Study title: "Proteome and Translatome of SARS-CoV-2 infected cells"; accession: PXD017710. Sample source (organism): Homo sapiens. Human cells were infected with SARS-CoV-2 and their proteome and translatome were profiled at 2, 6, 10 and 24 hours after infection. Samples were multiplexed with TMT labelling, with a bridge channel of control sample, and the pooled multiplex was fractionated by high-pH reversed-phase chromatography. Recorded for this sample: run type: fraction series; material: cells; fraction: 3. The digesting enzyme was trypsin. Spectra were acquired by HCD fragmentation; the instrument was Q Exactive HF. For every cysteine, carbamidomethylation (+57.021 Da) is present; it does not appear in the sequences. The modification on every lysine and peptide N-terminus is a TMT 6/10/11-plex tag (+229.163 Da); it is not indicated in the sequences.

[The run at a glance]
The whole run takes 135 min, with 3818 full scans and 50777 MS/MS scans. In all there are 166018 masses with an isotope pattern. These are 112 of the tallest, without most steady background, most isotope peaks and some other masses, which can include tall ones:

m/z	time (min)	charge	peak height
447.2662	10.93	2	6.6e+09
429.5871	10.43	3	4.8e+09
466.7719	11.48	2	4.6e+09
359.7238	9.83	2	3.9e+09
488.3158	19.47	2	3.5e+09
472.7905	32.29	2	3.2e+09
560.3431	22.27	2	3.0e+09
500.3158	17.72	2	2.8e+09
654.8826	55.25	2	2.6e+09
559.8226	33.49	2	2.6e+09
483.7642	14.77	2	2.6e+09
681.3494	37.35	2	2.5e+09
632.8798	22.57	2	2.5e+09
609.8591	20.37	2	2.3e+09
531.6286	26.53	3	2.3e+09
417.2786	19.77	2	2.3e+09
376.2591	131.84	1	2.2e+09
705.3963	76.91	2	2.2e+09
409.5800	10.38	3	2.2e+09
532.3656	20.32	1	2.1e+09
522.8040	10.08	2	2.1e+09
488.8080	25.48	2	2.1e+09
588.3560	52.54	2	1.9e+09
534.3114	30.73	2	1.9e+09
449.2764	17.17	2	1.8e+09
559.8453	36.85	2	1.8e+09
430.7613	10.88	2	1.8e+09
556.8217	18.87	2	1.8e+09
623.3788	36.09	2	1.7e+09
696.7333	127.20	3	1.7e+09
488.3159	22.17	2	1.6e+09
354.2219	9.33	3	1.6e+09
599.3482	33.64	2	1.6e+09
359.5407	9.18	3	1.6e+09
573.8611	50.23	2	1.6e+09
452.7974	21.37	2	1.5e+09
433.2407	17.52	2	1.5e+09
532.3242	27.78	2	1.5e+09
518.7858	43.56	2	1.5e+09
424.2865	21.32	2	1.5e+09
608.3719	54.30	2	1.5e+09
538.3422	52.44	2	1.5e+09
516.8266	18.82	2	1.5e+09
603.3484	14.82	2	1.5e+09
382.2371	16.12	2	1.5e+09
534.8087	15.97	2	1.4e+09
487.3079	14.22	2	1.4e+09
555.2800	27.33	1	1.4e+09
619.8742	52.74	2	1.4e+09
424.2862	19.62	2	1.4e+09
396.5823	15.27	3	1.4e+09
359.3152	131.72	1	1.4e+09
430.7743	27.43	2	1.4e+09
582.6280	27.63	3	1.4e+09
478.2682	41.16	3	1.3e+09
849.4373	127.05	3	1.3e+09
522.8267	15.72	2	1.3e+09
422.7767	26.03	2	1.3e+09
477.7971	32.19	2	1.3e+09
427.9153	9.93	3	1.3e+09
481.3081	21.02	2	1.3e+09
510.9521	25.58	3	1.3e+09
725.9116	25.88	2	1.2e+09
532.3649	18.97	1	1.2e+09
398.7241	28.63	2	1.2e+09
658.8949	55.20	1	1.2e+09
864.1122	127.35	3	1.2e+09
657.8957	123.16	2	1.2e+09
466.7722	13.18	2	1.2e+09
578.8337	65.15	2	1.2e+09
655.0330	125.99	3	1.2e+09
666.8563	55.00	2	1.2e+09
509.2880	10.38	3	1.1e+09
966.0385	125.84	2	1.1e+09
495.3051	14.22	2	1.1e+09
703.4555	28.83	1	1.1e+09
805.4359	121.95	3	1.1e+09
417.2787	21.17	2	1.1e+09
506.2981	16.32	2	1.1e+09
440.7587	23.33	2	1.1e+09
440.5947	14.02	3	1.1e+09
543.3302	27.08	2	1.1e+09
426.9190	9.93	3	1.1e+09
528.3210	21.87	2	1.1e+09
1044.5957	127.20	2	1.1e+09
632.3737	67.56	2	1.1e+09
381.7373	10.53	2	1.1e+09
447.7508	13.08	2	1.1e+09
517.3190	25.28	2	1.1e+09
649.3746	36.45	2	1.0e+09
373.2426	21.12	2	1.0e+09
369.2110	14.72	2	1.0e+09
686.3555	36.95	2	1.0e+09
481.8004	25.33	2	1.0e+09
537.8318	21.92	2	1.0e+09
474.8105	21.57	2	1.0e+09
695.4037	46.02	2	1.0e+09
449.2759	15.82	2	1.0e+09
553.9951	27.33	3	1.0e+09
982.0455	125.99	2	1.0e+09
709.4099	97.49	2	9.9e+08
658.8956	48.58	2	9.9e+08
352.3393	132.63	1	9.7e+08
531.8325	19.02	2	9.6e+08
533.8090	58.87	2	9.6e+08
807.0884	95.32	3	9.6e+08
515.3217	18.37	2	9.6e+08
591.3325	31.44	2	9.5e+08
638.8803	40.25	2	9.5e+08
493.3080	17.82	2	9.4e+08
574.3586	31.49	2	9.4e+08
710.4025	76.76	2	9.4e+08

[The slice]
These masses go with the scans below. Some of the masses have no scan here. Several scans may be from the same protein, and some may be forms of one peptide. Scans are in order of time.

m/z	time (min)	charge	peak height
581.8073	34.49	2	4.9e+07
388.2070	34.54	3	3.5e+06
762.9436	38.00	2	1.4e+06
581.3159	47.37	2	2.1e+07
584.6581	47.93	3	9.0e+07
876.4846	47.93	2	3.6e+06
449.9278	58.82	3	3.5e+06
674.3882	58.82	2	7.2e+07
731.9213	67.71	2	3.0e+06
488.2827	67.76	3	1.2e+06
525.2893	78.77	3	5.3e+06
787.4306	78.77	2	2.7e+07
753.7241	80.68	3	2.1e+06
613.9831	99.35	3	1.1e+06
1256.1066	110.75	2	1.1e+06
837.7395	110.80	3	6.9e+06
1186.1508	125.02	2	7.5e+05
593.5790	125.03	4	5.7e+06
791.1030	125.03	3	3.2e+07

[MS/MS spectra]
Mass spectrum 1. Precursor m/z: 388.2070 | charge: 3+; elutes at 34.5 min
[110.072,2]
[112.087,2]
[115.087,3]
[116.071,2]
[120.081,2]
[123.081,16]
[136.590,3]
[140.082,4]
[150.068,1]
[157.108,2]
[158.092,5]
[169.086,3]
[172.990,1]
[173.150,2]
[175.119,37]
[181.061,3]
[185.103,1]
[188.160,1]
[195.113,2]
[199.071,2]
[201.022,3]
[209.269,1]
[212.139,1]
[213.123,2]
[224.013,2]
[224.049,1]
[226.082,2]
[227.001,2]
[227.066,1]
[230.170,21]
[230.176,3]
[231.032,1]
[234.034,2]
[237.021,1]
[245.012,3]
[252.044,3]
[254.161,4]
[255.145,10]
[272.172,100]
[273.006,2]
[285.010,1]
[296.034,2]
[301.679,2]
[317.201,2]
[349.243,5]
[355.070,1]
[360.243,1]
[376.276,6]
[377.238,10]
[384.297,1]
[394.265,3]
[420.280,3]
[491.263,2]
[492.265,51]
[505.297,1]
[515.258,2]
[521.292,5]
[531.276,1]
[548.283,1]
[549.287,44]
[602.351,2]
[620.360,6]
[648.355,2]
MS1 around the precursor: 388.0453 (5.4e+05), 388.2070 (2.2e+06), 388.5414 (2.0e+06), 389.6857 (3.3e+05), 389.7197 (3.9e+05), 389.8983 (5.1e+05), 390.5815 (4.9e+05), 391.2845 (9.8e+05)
Interpreted peaks:
* 175.119 = y1 +R
* 272.172 = y2 +P
* 136.590 = y2^2+
* 515.258 = y4 +QD
* 377.238 = b1 +F
* 492.265 = b2 +D
* 549.287 = b3 +G
* 648.355 = b4 +V
* 157.108 = y1-18
* 158.092 = y1-17
* 254.161 = y2-18
* 255.145 = y2-17
* 531.276 = b3-18
* 349.243 = a1
* 521.292 = a3
* 620.360 = a4
* 112.087 = R-17 immonium
* 120.081 = F immonium
* 230.170 = tag ion
Candidates, best first:
- FDGVQDPR (98%)

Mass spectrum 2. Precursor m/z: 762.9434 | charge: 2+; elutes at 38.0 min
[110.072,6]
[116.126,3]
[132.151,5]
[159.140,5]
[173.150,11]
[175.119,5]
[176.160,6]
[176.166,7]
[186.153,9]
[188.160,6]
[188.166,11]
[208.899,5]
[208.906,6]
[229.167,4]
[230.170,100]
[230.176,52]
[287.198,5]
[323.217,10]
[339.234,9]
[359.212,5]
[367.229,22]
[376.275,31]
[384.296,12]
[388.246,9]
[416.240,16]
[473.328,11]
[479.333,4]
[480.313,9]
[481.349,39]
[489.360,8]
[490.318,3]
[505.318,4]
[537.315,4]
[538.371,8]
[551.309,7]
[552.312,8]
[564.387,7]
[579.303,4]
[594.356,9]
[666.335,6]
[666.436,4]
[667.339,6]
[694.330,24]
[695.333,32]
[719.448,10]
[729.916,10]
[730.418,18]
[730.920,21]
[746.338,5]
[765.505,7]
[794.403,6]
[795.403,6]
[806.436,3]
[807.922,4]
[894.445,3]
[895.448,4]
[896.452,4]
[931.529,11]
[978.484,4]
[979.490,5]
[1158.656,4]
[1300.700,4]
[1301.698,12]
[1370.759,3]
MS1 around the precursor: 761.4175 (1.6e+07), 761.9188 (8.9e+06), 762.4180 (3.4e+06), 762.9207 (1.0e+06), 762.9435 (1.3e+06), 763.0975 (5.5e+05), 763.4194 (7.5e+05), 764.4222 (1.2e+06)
Interpreted peaks:
* 376.275 = y1 +K
* 489.360 = y2 +L
* 719.448 = y4 +TE
* 931.529 = y6 +PD
* 1158.656 = y8 +LN
* 367.229 = b1 +H
* 480.313 = b2 +L
* 594.356 = b3 +N
* 806.436 = b5 +PD
* 339.234 = a1
* 110.072 = H immonium
* 230.170 = tag ion
Candidates, best first:
- HLNPDTELK (99%)

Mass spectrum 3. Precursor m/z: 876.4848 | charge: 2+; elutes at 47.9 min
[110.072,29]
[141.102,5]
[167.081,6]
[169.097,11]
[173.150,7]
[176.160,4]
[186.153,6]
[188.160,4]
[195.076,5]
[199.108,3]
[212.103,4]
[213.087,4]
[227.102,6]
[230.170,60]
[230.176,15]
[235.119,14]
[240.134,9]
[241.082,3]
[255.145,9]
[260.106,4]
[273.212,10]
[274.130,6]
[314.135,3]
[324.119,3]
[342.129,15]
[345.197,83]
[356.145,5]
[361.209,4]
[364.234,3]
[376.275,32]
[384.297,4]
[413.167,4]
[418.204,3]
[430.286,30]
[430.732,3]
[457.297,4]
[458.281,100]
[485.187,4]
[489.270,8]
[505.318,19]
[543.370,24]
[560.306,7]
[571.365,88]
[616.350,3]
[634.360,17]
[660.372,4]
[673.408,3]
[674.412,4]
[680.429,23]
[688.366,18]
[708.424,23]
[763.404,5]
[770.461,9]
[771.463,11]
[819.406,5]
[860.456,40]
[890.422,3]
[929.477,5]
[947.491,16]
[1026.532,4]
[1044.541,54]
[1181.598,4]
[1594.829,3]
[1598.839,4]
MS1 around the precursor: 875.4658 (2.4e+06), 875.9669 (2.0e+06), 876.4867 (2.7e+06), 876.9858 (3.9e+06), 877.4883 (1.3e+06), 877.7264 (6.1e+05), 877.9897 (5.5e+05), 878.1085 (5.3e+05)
Interpreted peaks:
* 376.275 = y1 +K
* 505.318 = y2 +E
* 634.360 = y3 +E
* 763.404 = y4 +E
* 860.456 = y5 +P
* 430.732 = y5^2+
* 947.491 = y6 +S
* 1044.541 = y7 +P
* 1181.598 = y8 +H
* 345.197 = b1 +D
* 458.281 = b2 +L
* 571.365 = b3 +L
* 708.424 = b4 +H
* 616.350 = y3-18
* 929.477 = y6-18
* 1026.532 = y7-18
* 430.286 = a2
* 543.370 = a3
* 680.429 = a4
* 199.108 = internal-PE-28
* 227.102 = internal-PE
* 235.119 = internal-HP
* 314.135 = internal-SPE
* 356.145 = internal-PEE
* 364.234 = internal-LLH
* 485.187 = internal-PEEE
* 110.072 = H immonium
* 230.170 = tag ion
Candidates, best first:
- DLLHPSPEEEK (99%)

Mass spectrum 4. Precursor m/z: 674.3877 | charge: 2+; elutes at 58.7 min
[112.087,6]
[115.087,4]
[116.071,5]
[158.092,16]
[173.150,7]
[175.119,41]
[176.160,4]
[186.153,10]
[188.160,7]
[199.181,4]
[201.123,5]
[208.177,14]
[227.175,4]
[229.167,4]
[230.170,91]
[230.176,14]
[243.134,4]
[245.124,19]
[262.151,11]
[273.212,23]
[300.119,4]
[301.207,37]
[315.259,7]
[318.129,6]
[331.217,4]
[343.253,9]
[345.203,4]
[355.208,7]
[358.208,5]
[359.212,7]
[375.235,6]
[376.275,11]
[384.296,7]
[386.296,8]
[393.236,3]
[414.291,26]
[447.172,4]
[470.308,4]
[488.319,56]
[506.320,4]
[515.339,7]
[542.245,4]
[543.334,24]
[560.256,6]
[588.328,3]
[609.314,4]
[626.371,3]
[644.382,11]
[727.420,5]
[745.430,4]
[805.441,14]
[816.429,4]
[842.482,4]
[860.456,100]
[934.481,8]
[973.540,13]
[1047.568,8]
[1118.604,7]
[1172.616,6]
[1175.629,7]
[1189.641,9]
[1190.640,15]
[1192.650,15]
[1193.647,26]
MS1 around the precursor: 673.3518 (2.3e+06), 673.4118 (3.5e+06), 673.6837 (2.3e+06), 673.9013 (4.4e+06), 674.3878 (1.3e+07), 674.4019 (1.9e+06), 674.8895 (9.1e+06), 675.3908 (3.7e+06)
Interpreted peaks:
* 175.119 = y1 +R
* 262.151 = y2 +S
* 375.235 = y3 +I
* 488.319 = y4 +I
* 805.441 = y7 +TTD
* 934.481 = y8 +E
* 1047.568 = y9 +I
* 301.207 = b1 +A
* 414.291 = b2 +I
* 543.334 = b3 +E
* 644.382 = b4 +T
* 745.430 = b5 +T
* 860.456 = b6 +D
* 973.540 = b7 +I
* 158.092 = y1-17
* 245.124 = y2-17
* 358.208 = y3-17
* 470.308 = y4-18
* 626.371 = b4-18
* 727.420 = b5-18
* 273.212 = a1
* 386.296 = a2
* 515.339 = a3
* 199.181 = internal-II-28
* 201.123 = internal-IS
* 227.175 = internal-II
* 243.134 = internal-IE
* 300.119 = internal-TTD-18
* 318.129 = internal-TTD
* 447.172 = internal-ETTD
* 112.087 = R-17 immonium
* 230.170 = tag ion
Candidates, best first:
- AIETTDIISR (99%)

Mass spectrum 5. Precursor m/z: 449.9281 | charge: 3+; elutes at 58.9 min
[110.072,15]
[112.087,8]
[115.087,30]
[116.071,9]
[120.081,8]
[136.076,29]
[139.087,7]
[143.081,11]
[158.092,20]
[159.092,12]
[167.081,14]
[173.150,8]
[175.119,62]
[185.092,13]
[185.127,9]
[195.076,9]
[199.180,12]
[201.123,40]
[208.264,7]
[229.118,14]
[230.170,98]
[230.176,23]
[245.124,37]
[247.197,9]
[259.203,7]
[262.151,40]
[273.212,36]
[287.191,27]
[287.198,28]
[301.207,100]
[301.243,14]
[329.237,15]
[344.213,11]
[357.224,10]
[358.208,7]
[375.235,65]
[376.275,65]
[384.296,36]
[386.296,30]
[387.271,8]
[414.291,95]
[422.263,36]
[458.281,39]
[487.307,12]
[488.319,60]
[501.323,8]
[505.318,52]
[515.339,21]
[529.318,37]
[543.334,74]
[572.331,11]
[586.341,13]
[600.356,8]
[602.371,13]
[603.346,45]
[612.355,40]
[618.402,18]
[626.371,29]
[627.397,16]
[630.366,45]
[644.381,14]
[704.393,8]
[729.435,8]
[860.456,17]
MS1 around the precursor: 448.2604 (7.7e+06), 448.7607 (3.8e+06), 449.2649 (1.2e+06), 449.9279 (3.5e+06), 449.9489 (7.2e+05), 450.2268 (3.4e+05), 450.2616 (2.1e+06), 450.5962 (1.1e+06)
The same neutral mass as scan 4, in a different charge state and at about the same time. Shared peaks include that scan's b2, b3, b4, b6, y1, y2, y3 and y4.
Interpreted peaks:
* 175.119 = y1 +R
* 262.151 = y2 +S
* 375.235 = y3 +I
* 488.319 = y4 +I
* 603.346 = y5 +D
* 704.393 = y6 +T
* 301.207 = b1 +A
* 414.291 = b2 +I
* 543.334 = b3 +E
* 644.381 = b4 +T
* 860.456 = b6 +TD
* 158.092 = y1-17
* 245.124 = y2-17
* 357.224 = y3-18
* 358.208 = y3-17
* 626.371 = b4-18
* 273.212 = a1
* 386.296 = a2
* 515.339 = a3
* 201.123 = internal-IS
* 229.118 = internal-DI
* 112.087 = R-17 immonium
* 230.170 = tag ion
Candidates, best first:
- AIETTDIISR (99%)

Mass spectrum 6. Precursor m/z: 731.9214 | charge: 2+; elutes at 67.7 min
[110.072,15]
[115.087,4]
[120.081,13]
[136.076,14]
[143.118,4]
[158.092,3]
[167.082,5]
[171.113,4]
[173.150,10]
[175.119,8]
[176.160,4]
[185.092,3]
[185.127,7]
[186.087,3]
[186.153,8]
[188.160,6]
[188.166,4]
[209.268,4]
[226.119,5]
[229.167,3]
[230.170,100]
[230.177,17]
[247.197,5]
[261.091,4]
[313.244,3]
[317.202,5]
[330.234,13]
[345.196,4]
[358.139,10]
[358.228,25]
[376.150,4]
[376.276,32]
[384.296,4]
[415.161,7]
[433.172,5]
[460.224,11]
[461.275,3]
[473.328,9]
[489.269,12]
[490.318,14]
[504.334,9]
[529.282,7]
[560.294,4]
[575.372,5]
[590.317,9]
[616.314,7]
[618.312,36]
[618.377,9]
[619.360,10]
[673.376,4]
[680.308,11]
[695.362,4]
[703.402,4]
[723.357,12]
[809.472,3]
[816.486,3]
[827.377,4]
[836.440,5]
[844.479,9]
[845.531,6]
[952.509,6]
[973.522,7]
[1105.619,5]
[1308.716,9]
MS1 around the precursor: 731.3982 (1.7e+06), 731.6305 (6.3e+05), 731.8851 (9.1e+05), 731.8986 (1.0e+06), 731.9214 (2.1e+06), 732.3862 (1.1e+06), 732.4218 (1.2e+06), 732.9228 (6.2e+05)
Interpreted peaks:
* 376.276 = y1 +K
* 490.318 = y2 +N
* 619.360 = y3 +E
* 845.531 = y5 +LL
* 1105.619 = y7 +ME
* 358.228 = b1 +Q
* 489.269 = b2 +M
* 618.312 = b3 +E
* 844.479 = b5 +LL
* 973.522 = b6 +E
* 330.234 = a1
* 461.275 = a2
* 590.317 = a3
* 816.486 = a5
* 230.170 = tag ion
Candidates, best first:
- QMELLENK (99%)

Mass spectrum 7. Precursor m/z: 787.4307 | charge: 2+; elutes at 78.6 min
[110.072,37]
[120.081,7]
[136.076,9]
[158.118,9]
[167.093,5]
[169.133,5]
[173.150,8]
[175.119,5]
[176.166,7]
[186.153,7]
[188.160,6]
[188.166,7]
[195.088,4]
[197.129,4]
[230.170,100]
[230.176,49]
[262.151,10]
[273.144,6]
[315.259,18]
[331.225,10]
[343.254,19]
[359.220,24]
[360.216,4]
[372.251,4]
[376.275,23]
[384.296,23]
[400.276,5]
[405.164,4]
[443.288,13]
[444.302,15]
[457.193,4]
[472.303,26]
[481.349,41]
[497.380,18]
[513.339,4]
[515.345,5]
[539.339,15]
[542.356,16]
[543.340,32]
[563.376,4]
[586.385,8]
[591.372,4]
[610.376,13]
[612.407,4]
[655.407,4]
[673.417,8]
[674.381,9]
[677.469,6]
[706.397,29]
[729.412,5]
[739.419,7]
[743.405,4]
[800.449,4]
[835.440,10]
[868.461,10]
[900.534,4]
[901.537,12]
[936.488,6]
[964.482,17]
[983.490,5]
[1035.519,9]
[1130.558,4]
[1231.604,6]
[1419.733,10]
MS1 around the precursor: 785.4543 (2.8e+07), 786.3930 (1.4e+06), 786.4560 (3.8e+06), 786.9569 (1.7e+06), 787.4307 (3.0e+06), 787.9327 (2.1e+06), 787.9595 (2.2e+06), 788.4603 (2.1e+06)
Interpreted peaks:
* 376.275 = y1 +K
* 539.339 = y2 +Y
* 610.376 = y3 +A
* 739.419 = y4 +E
* 868.461 = y5 +E
* 983.490 = y6 +D
* 1130.558 = y7 +F
* 1231.604 = y8 +T
* 343.254 = b1 +L
* 444.302 = b2 +T
* 591.372 = b3 +F
* 706.397 = b4 +D
* 835.440 = b5 +E
* 964.482 = b6 +E
* 1035.519 = b7 +A
* 315.259 = a1
* 563.376 = a3
* 936.488 = a6
* 120.081 = F immonium
* 136.076 = Y immonium
* 230.170 = tag ion
Candidates, best first:
- LTFDEEAYK (99%)

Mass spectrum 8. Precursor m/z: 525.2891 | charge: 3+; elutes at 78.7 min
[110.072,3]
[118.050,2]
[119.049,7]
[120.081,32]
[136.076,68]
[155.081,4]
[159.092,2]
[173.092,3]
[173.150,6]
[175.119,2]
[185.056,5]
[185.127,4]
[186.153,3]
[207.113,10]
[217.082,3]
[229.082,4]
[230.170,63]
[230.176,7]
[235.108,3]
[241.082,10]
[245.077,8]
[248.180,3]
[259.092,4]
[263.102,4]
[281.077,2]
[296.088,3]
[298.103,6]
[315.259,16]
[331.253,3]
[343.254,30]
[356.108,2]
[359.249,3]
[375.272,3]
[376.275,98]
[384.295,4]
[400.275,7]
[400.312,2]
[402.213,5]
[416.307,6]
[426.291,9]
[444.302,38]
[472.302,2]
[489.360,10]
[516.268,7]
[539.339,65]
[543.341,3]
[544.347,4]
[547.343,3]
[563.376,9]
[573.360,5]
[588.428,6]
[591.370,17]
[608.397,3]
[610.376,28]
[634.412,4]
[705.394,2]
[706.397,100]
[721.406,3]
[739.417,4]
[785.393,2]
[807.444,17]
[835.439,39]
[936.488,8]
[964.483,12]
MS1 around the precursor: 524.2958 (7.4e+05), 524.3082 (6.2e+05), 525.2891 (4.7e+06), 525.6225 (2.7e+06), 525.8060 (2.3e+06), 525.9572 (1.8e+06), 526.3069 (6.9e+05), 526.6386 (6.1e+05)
The same neutral mass as scan 7, in a different charge state and at about the same time. Recurring here: scan 7's b3, b4, b5, b6, y1, y2, y3 and y4.
Interpreted peaks:
* 376.275 = y1 +K
* 539.339 = y2 +Y
* 610.376 = y3 +A
* 739.417 = y4 +E
* 343.254 = b1 +L
* 444.302 = b2 +T
* 591.370 = b3 +F
* 706.397 = b4 +D
* 835.439 = b5 +E
* 964.483 = b6 +E
* 359.249 = y1-17
* 721.406 = y4-18
* 426.291 = b2-18
* 573.360 = b3-18
* 315.259 = a1
* 416.307 = a2
* 563.376 = a3
* 807.444 = a5
* 936.488 = a6
* 207.113 = internal-AY-28
* 217.082 = internal-DE-28
* 235.108 = internal-AY
* 241.082 = internal-EE-18
* 245.077 = internal-DE
* 259.092 = internal-EE
* 263.102 = internal-FD
* 120.081 = F immonium
* 136.076 = Y immonium
* 230.170 = tag ion
Candidates, best first:
- LTFDEEAYK (99%)

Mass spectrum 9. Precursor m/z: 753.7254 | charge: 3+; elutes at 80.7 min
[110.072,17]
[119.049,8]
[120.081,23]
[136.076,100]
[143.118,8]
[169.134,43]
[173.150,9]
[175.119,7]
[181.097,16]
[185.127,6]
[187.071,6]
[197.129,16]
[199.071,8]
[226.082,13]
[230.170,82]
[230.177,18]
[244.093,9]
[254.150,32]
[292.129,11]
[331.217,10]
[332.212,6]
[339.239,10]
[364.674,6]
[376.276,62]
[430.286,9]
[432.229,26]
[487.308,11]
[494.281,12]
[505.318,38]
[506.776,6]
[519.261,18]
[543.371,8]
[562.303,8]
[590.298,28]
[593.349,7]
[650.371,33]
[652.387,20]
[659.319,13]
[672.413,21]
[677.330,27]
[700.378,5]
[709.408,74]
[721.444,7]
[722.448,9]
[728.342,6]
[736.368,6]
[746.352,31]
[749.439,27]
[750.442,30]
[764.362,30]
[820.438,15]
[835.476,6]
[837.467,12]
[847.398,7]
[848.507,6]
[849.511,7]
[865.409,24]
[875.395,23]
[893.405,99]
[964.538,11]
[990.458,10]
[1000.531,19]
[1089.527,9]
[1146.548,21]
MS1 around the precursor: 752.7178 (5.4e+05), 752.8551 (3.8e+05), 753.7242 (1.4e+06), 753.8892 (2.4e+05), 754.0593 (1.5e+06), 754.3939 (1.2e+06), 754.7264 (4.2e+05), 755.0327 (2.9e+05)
Interpreted peaks:
* 376.276 = y1 +K
* 505.318 = y2 +E
* 652.387 = y3 +F
* 709.408 = y4 +G
* 837.467 = y5 +Q
* 1000.531 = y6 +Y
* 432.229 = b2 +SD
* 519.261 = b3 +S
* 590.298 = b4 +A
* 677.330 = b5 +S
* 764.362 = b6 +S
* 893.405 = b7 +E
* 990.458 = b8 +P
* 1089.527 = b9 +V
* 1146.548 = b10 +G
* 487.308 = y2-18
* 820.438 = y5-17
* 659.319 = b5-18
* 746.352 = b6-18
* 875.395 = b7-18
* 562.303 = a4
* 736.368 = a6
* 865.409 = a7
* 169.134 = internal-PV-28
* 197.129 = internal-PV
* 254.150 = internal-PVG
* 292.129 = internal-YQ
* 120.081 = F immonium
* 136.076 = Y immonium
* 230.170 = tag ion
Candidates, best first:
- SDSASSEPVGIYQGFEK (99%)

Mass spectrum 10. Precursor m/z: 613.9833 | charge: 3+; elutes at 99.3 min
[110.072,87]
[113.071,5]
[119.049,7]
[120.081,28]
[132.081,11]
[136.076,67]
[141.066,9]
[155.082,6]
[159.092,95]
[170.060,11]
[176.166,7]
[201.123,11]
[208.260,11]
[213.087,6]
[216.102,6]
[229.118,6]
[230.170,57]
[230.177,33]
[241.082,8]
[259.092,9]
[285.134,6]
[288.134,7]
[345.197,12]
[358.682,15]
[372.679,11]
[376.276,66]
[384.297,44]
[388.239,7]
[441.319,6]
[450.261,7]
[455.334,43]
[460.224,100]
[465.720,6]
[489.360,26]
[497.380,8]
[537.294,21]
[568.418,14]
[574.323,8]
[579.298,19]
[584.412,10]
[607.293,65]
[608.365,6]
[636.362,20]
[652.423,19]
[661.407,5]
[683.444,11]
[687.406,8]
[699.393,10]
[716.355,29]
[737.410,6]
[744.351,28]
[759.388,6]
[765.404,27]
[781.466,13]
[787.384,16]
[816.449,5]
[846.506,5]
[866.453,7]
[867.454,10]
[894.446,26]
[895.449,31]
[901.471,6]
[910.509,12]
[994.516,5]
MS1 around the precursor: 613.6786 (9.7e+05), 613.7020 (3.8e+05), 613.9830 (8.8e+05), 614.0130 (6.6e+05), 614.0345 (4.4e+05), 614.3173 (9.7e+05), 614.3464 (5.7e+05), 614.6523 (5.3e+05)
Interpreted peaks:
* 376.276 = y1 +K
* 489.360 = y2 +L
* 652.423 = y3 +Y
* 781.466 = y4 +E
* 910.509 = y5 +E
* 345.197 = b1 +D
* 460.224 = b2 +D
* 607.293 = b3 +F
* 744.351 = b4 +H
* 372.679 = b4^2+
* 465.720 = b5^2+ +W
* 579.298 = a3
* 716.355 = a4
* 241.082 = internal-EE-18
* 259.092 = internal-EE
* 285.134 = internal-FH
* 110.072 = H immonium
* 120.081 = F immonium
* 136.076 = Y immonium
* 159.092 = W immonium
* 230.170 = tag ion
Candidates, best first:
- DDFHWEEYLK (99%)

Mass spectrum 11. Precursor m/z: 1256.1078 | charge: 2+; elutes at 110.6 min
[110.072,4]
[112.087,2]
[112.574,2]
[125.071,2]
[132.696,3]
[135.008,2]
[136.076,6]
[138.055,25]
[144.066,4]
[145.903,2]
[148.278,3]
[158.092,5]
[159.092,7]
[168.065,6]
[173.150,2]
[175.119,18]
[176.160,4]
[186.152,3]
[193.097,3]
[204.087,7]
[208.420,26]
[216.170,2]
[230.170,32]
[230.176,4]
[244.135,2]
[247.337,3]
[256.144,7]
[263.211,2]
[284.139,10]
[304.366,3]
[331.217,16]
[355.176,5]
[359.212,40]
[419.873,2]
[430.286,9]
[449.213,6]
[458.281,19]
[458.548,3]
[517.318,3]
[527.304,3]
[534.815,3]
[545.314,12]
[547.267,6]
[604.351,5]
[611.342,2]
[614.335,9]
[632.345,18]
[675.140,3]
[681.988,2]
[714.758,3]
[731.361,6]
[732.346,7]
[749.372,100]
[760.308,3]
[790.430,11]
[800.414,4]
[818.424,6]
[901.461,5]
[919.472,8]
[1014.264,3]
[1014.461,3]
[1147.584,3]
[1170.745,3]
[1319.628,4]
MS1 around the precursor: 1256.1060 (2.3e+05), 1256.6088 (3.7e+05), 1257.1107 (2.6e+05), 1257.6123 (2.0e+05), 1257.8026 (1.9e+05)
Interpreted peaks:
* 175.119 = y1 +R
* 749.372 = y6
* 359.212 = b1 +E
* 458.281 = b2 +V
* 545.314 = b3 +S
* 632.345 = b4 +S
* 818.424 = b5 +W
* 919.472 = b6 +T
* 1147.584 = b8 +VE
* 1319.628 = b10 +GD
* 158.092 = y1-17
* 449.213 = y4-17
* 732.346 = y6-17
* 527.304 = b3-18
* 614.335 = b4-18
* 800.414 = b5-18
* 901.461 = b6-18
* 331.217 = a1
* 430.286 = a2
* 517.318 = a3
* 604.351 = a4
* 790.430 = a5
* 256.144 = internal-PW-28
* 284.139 = internal-PW
* 355.176 = internal-PWA
* 112.087 = R-17 immonium
* 136.076 = Y immonium
* 159.092 = W immonium
* 230.170 = tag ion
Candidates, best first:
- EVSSWTVEGDINTDPWAGYR (99%)

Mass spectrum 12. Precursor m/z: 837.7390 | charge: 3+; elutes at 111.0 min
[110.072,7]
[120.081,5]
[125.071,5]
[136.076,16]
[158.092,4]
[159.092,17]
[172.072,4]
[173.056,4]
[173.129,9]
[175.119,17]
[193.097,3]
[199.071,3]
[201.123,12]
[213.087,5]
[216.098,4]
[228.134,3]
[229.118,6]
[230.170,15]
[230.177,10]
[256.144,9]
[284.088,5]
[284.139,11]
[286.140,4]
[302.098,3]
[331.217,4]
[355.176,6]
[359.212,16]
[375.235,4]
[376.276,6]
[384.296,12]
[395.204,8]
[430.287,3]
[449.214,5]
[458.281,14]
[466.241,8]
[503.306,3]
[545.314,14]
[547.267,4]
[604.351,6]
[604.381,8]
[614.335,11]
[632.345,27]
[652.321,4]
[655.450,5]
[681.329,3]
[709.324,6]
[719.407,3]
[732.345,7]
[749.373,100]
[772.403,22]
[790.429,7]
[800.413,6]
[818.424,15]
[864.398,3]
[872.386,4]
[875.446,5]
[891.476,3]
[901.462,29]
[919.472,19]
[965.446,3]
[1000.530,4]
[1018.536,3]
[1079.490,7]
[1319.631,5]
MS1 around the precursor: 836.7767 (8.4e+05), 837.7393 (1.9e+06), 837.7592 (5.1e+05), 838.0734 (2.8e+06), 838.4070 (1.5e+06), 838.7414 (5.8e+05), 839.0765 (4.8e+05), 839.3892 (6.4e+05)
The same neutral mass as scan 11, at another charge and at about the same time. Recurring here: scan 11's b2, b3, b4, b5, b6, b10, y1 and y6.
Interpreted peaks:
* 175.119 = y1 +R
* 395.204 = y3 +GY
* 466.241 = y4 +A
* 652.321 = y5 +W
* 749.373 = y6 +P
* 864.398 = y7 +D
* 965.446 = y8 +T
* 1079.490 = y9 +N
* 359.212 = b1 +E
* 458.281 = b2 +V
* 545.314 = b3 +S
* 632.345 = b4 +S
* 818.424 = b5 +W
* 919.472 = b6 +T
* 1018.536 = b7 +V
* 1319.631 = b10 +EGD
* 158.092 = y1-17
* 449.214 = y4-17
* 732.345 = y6-17
* 614.335 = b4-18
* 800.413 = b5-18
* 901.462 = b6-18
* 1000.530 = b7-18
* 331.217 = a1
* 430.287 = a2
* 604.351 = a4
* 790.429 = a5
* 891.476 = a6
* 173.056 = internal-GD
* 173.129 = internal-TV-28
* 201.123 = internal-TV
* 213.087 = internal-DP
* 216.098 = internal-NT
* 228.134 = internal-IN
* 229.118 = internal-VE
* 256.144 = internal-PW-28
* 284.088 = internal-EGD-18
* 284.139 = internal-PW
* 286.140 = internal-VEG
* 302.098 = internal-EGD
* 355.176 = internal-PWA
* 136.076 = Y immonium
* 159.092 = W immonium
* 230.170 = tag ion
Candidates, best first:
- EVSSWTVEGDINTDPWAGYR (99%)

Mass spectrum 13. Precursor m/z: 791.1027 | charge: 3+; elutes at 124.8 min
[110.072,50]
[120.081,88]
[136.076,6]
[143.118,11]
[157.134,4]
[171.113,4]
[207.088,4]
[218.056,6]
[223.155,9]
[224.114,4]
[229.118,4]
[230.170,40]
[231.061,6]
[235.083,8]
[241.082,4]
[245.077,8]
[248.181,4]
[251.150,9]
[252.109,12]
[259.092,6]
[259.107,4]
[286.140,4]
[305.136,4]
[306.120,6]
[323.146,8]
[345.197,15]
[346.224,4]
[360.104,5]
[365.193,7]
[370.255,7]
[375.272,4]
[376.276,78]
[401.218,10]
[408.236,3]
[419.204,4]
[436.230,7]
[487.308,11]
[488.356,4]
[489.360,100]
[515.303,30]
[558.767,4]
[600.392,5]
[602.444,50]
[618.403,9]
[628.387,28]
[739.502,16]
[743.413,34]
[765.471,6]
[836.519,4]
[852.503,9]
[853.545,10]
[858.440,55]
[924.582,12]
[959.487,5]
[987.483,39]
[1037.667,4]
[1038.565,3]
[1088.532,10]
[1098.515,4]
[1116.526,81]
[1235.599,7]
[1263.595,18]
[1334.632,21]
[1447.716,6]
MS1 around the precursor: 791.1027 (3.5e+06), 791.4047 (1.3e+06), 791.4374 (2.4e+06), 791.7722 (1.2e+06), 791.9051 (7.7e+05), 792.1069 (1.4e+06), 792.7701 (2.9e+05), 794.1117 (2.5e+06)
Interpreted peaks:
* 376.276 = y1 +K
* 489.360 = y2 +I
* 602.444 = y3 +L
* 739.502 = y4 +H
* 370.255 = y4^2+
* 853.545 = y5 +N
* 924.582 = y6 +A
* 1037.667 = y7 +L
* 345.197 = b1 +D
* 515.303 = b3 +GL
* 628.387 = b4 +L
* 743.413 = b5 +D
* 858.440 = b6 +D
* 987.483 = b7 +E
* 1116.526 = b8 +E
* 1263.595 = b9 +F
* 1334.632 = b10 +A
* 1447.716 = b11 +L
* 836.519 = y5-17
* 1098.515 = b8-18
* 487.308 = a3
* 600.392 = a4
* 959.487 = a7
* 1088.532 = a8
* 1235.599 = a9
* 143.118 = internal-GL-28
* 171.113 = internal-GL
* 223.155 = internal-HL-28
* 224.114 = internal-NH-28
* 229.118 = internal-LD
* 231.061 = internal-DD
* 241.082 = internal-EE-18
* 245.077 = internal-DE
* 251.150 = internal-HL
* 252.109 = internal-NH
* 259.092 = internal-EE
* 323.146 = internal-ANH
* 360.104 = internal-DDE
* 365.193 = internal-NHL
* 436.230 = internal-LANH
* 110.072 = H immonium
* 120.081 = F immonium
* 230.170 = tag ion
Candidates, best first:
- DGLLDDEEFALANHLIK (99%)

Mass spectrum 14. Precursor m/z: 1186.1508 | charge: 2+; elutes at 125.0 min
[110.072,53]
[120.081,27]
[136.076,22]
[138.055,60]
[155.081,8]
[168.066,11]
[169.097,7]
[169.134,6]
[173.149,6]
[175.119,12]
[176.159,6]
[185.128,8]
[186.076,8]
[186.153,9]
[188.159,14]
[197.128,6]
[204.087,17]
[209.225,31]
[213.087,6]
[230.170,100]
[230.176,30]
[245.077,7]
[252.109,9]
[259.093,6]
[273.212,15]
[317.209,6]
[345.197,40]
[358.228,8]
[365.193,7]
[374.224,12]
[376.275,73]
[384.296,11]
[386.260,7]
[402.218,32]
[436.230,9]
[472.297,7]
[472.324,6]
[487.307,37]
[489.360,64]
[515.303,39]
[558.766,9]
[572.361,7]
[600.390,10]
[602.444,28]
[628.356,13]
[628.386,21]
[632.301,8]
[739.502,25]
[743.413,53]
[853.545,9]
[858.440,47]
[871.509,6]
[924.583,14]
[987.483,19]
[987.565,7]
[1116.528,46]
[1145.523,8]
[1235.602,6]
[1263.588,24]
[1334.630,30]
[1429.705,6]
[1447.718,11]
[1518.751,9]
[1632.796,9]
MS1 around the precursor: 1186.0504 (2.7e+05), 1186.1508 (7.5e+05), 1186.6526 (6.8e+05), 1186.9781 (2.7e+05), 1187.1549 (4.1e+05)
The same neutral mass as scan 13, in a different charge state and at about the same time. Shared peaks include that scan's b10, b11, y1, y2, y3, y4, y5 and y6.
Interpreted peaks:
* 376.275 = y1 +K
* 489.360 = y2 +I
* 602.444 = y3 +L
* 739.502 = y4 +H
* 853.545 = y5 +N
* 924.583 = y6 +A
* 345.197 = b1 +D
* 402.218 = b2 +G
* 515.303 = b3 +L
* 628.386 = b4 +L
* 743.413 = b5 +D
* 858.440 = b6 +D
* 987.483 = b7 +E
* 1116.528 = b8 +E
* 1263.588 = b9 +F
* 1334.630 = b10 +A
* 1447.718 = b11 +L
* 1518.751 = b12 +A
* 1632.796 = b13 +N
* 1429.705 = b11-18
* 374.224 = a2
* 487.307 = a3
* 600.390 = a4
* 1235.602 = a9
* 185.128 = internal-AL
* 245.077 = internal-DE
* 252.109 = internal-NH
* 259.093 = internal-EE
* 365.193 = internal-NHL
* 436.230 = internal-LANH
* 110.072 = H immonium
* 120.081 = F immonium
* 230.170 = tag ion
Candidates, best first:
- DGLLDDEEFALANHLIK (99%)

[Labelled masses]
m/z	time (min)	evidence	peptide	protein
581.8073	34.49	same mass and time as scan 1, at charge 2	FDGVQDPR	PGRMC1
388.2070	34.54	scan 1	FDGVQDPR	PGRMC1
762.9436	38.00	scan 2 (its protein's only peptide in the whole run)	HLNPDTELK	TCF25 (rests on one peptide)
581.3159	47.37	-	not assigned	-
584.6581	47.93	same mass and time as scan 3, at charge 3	DLLHPSPEEEK	RPS27
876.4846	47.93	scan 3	DLLHPSPEEEK	RPS27
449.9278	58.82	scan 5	AIETTDIISR	PGAM5
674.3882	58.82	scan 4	AIETTDIISR	PGAM5
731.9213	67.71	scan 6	QMELLENK	HTATIP2
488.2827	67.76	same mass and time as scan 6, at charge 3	QMELLENK	HTATIP2
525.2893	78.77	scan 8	LTFDEEAYK	HTATIP2
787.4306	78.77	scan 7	LTFDEEAYK	HTATIP2
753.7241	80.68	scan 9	SDSASSEPVGIYQGFEK	PRKCD
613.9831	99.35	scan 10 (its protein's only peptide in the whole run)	DDFHWEEYLK	SCML2 (rests on one peptide)
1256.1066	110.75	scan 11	EVSSWTVEGDINTDPWAGYR	METAP1
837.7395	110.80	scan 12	EVSSWTVEGDINTDPWAGYR	METAP1
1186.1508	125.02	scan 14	DGLLDDEEFALANHLIK	EHD1
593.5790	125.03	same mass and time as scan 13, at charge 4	DGLLDDEEFALANHLIK	EHD1
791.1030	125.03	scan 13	DGLLDDEEFALANHLIK	EHD1

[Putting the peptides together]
- Scans 6, 7 and 8: 2 peptides of Protein HTATIP2 (HTATIP2, Q9BUP3). These scans cover residues 55-63 and 221-228 of its 242 residues.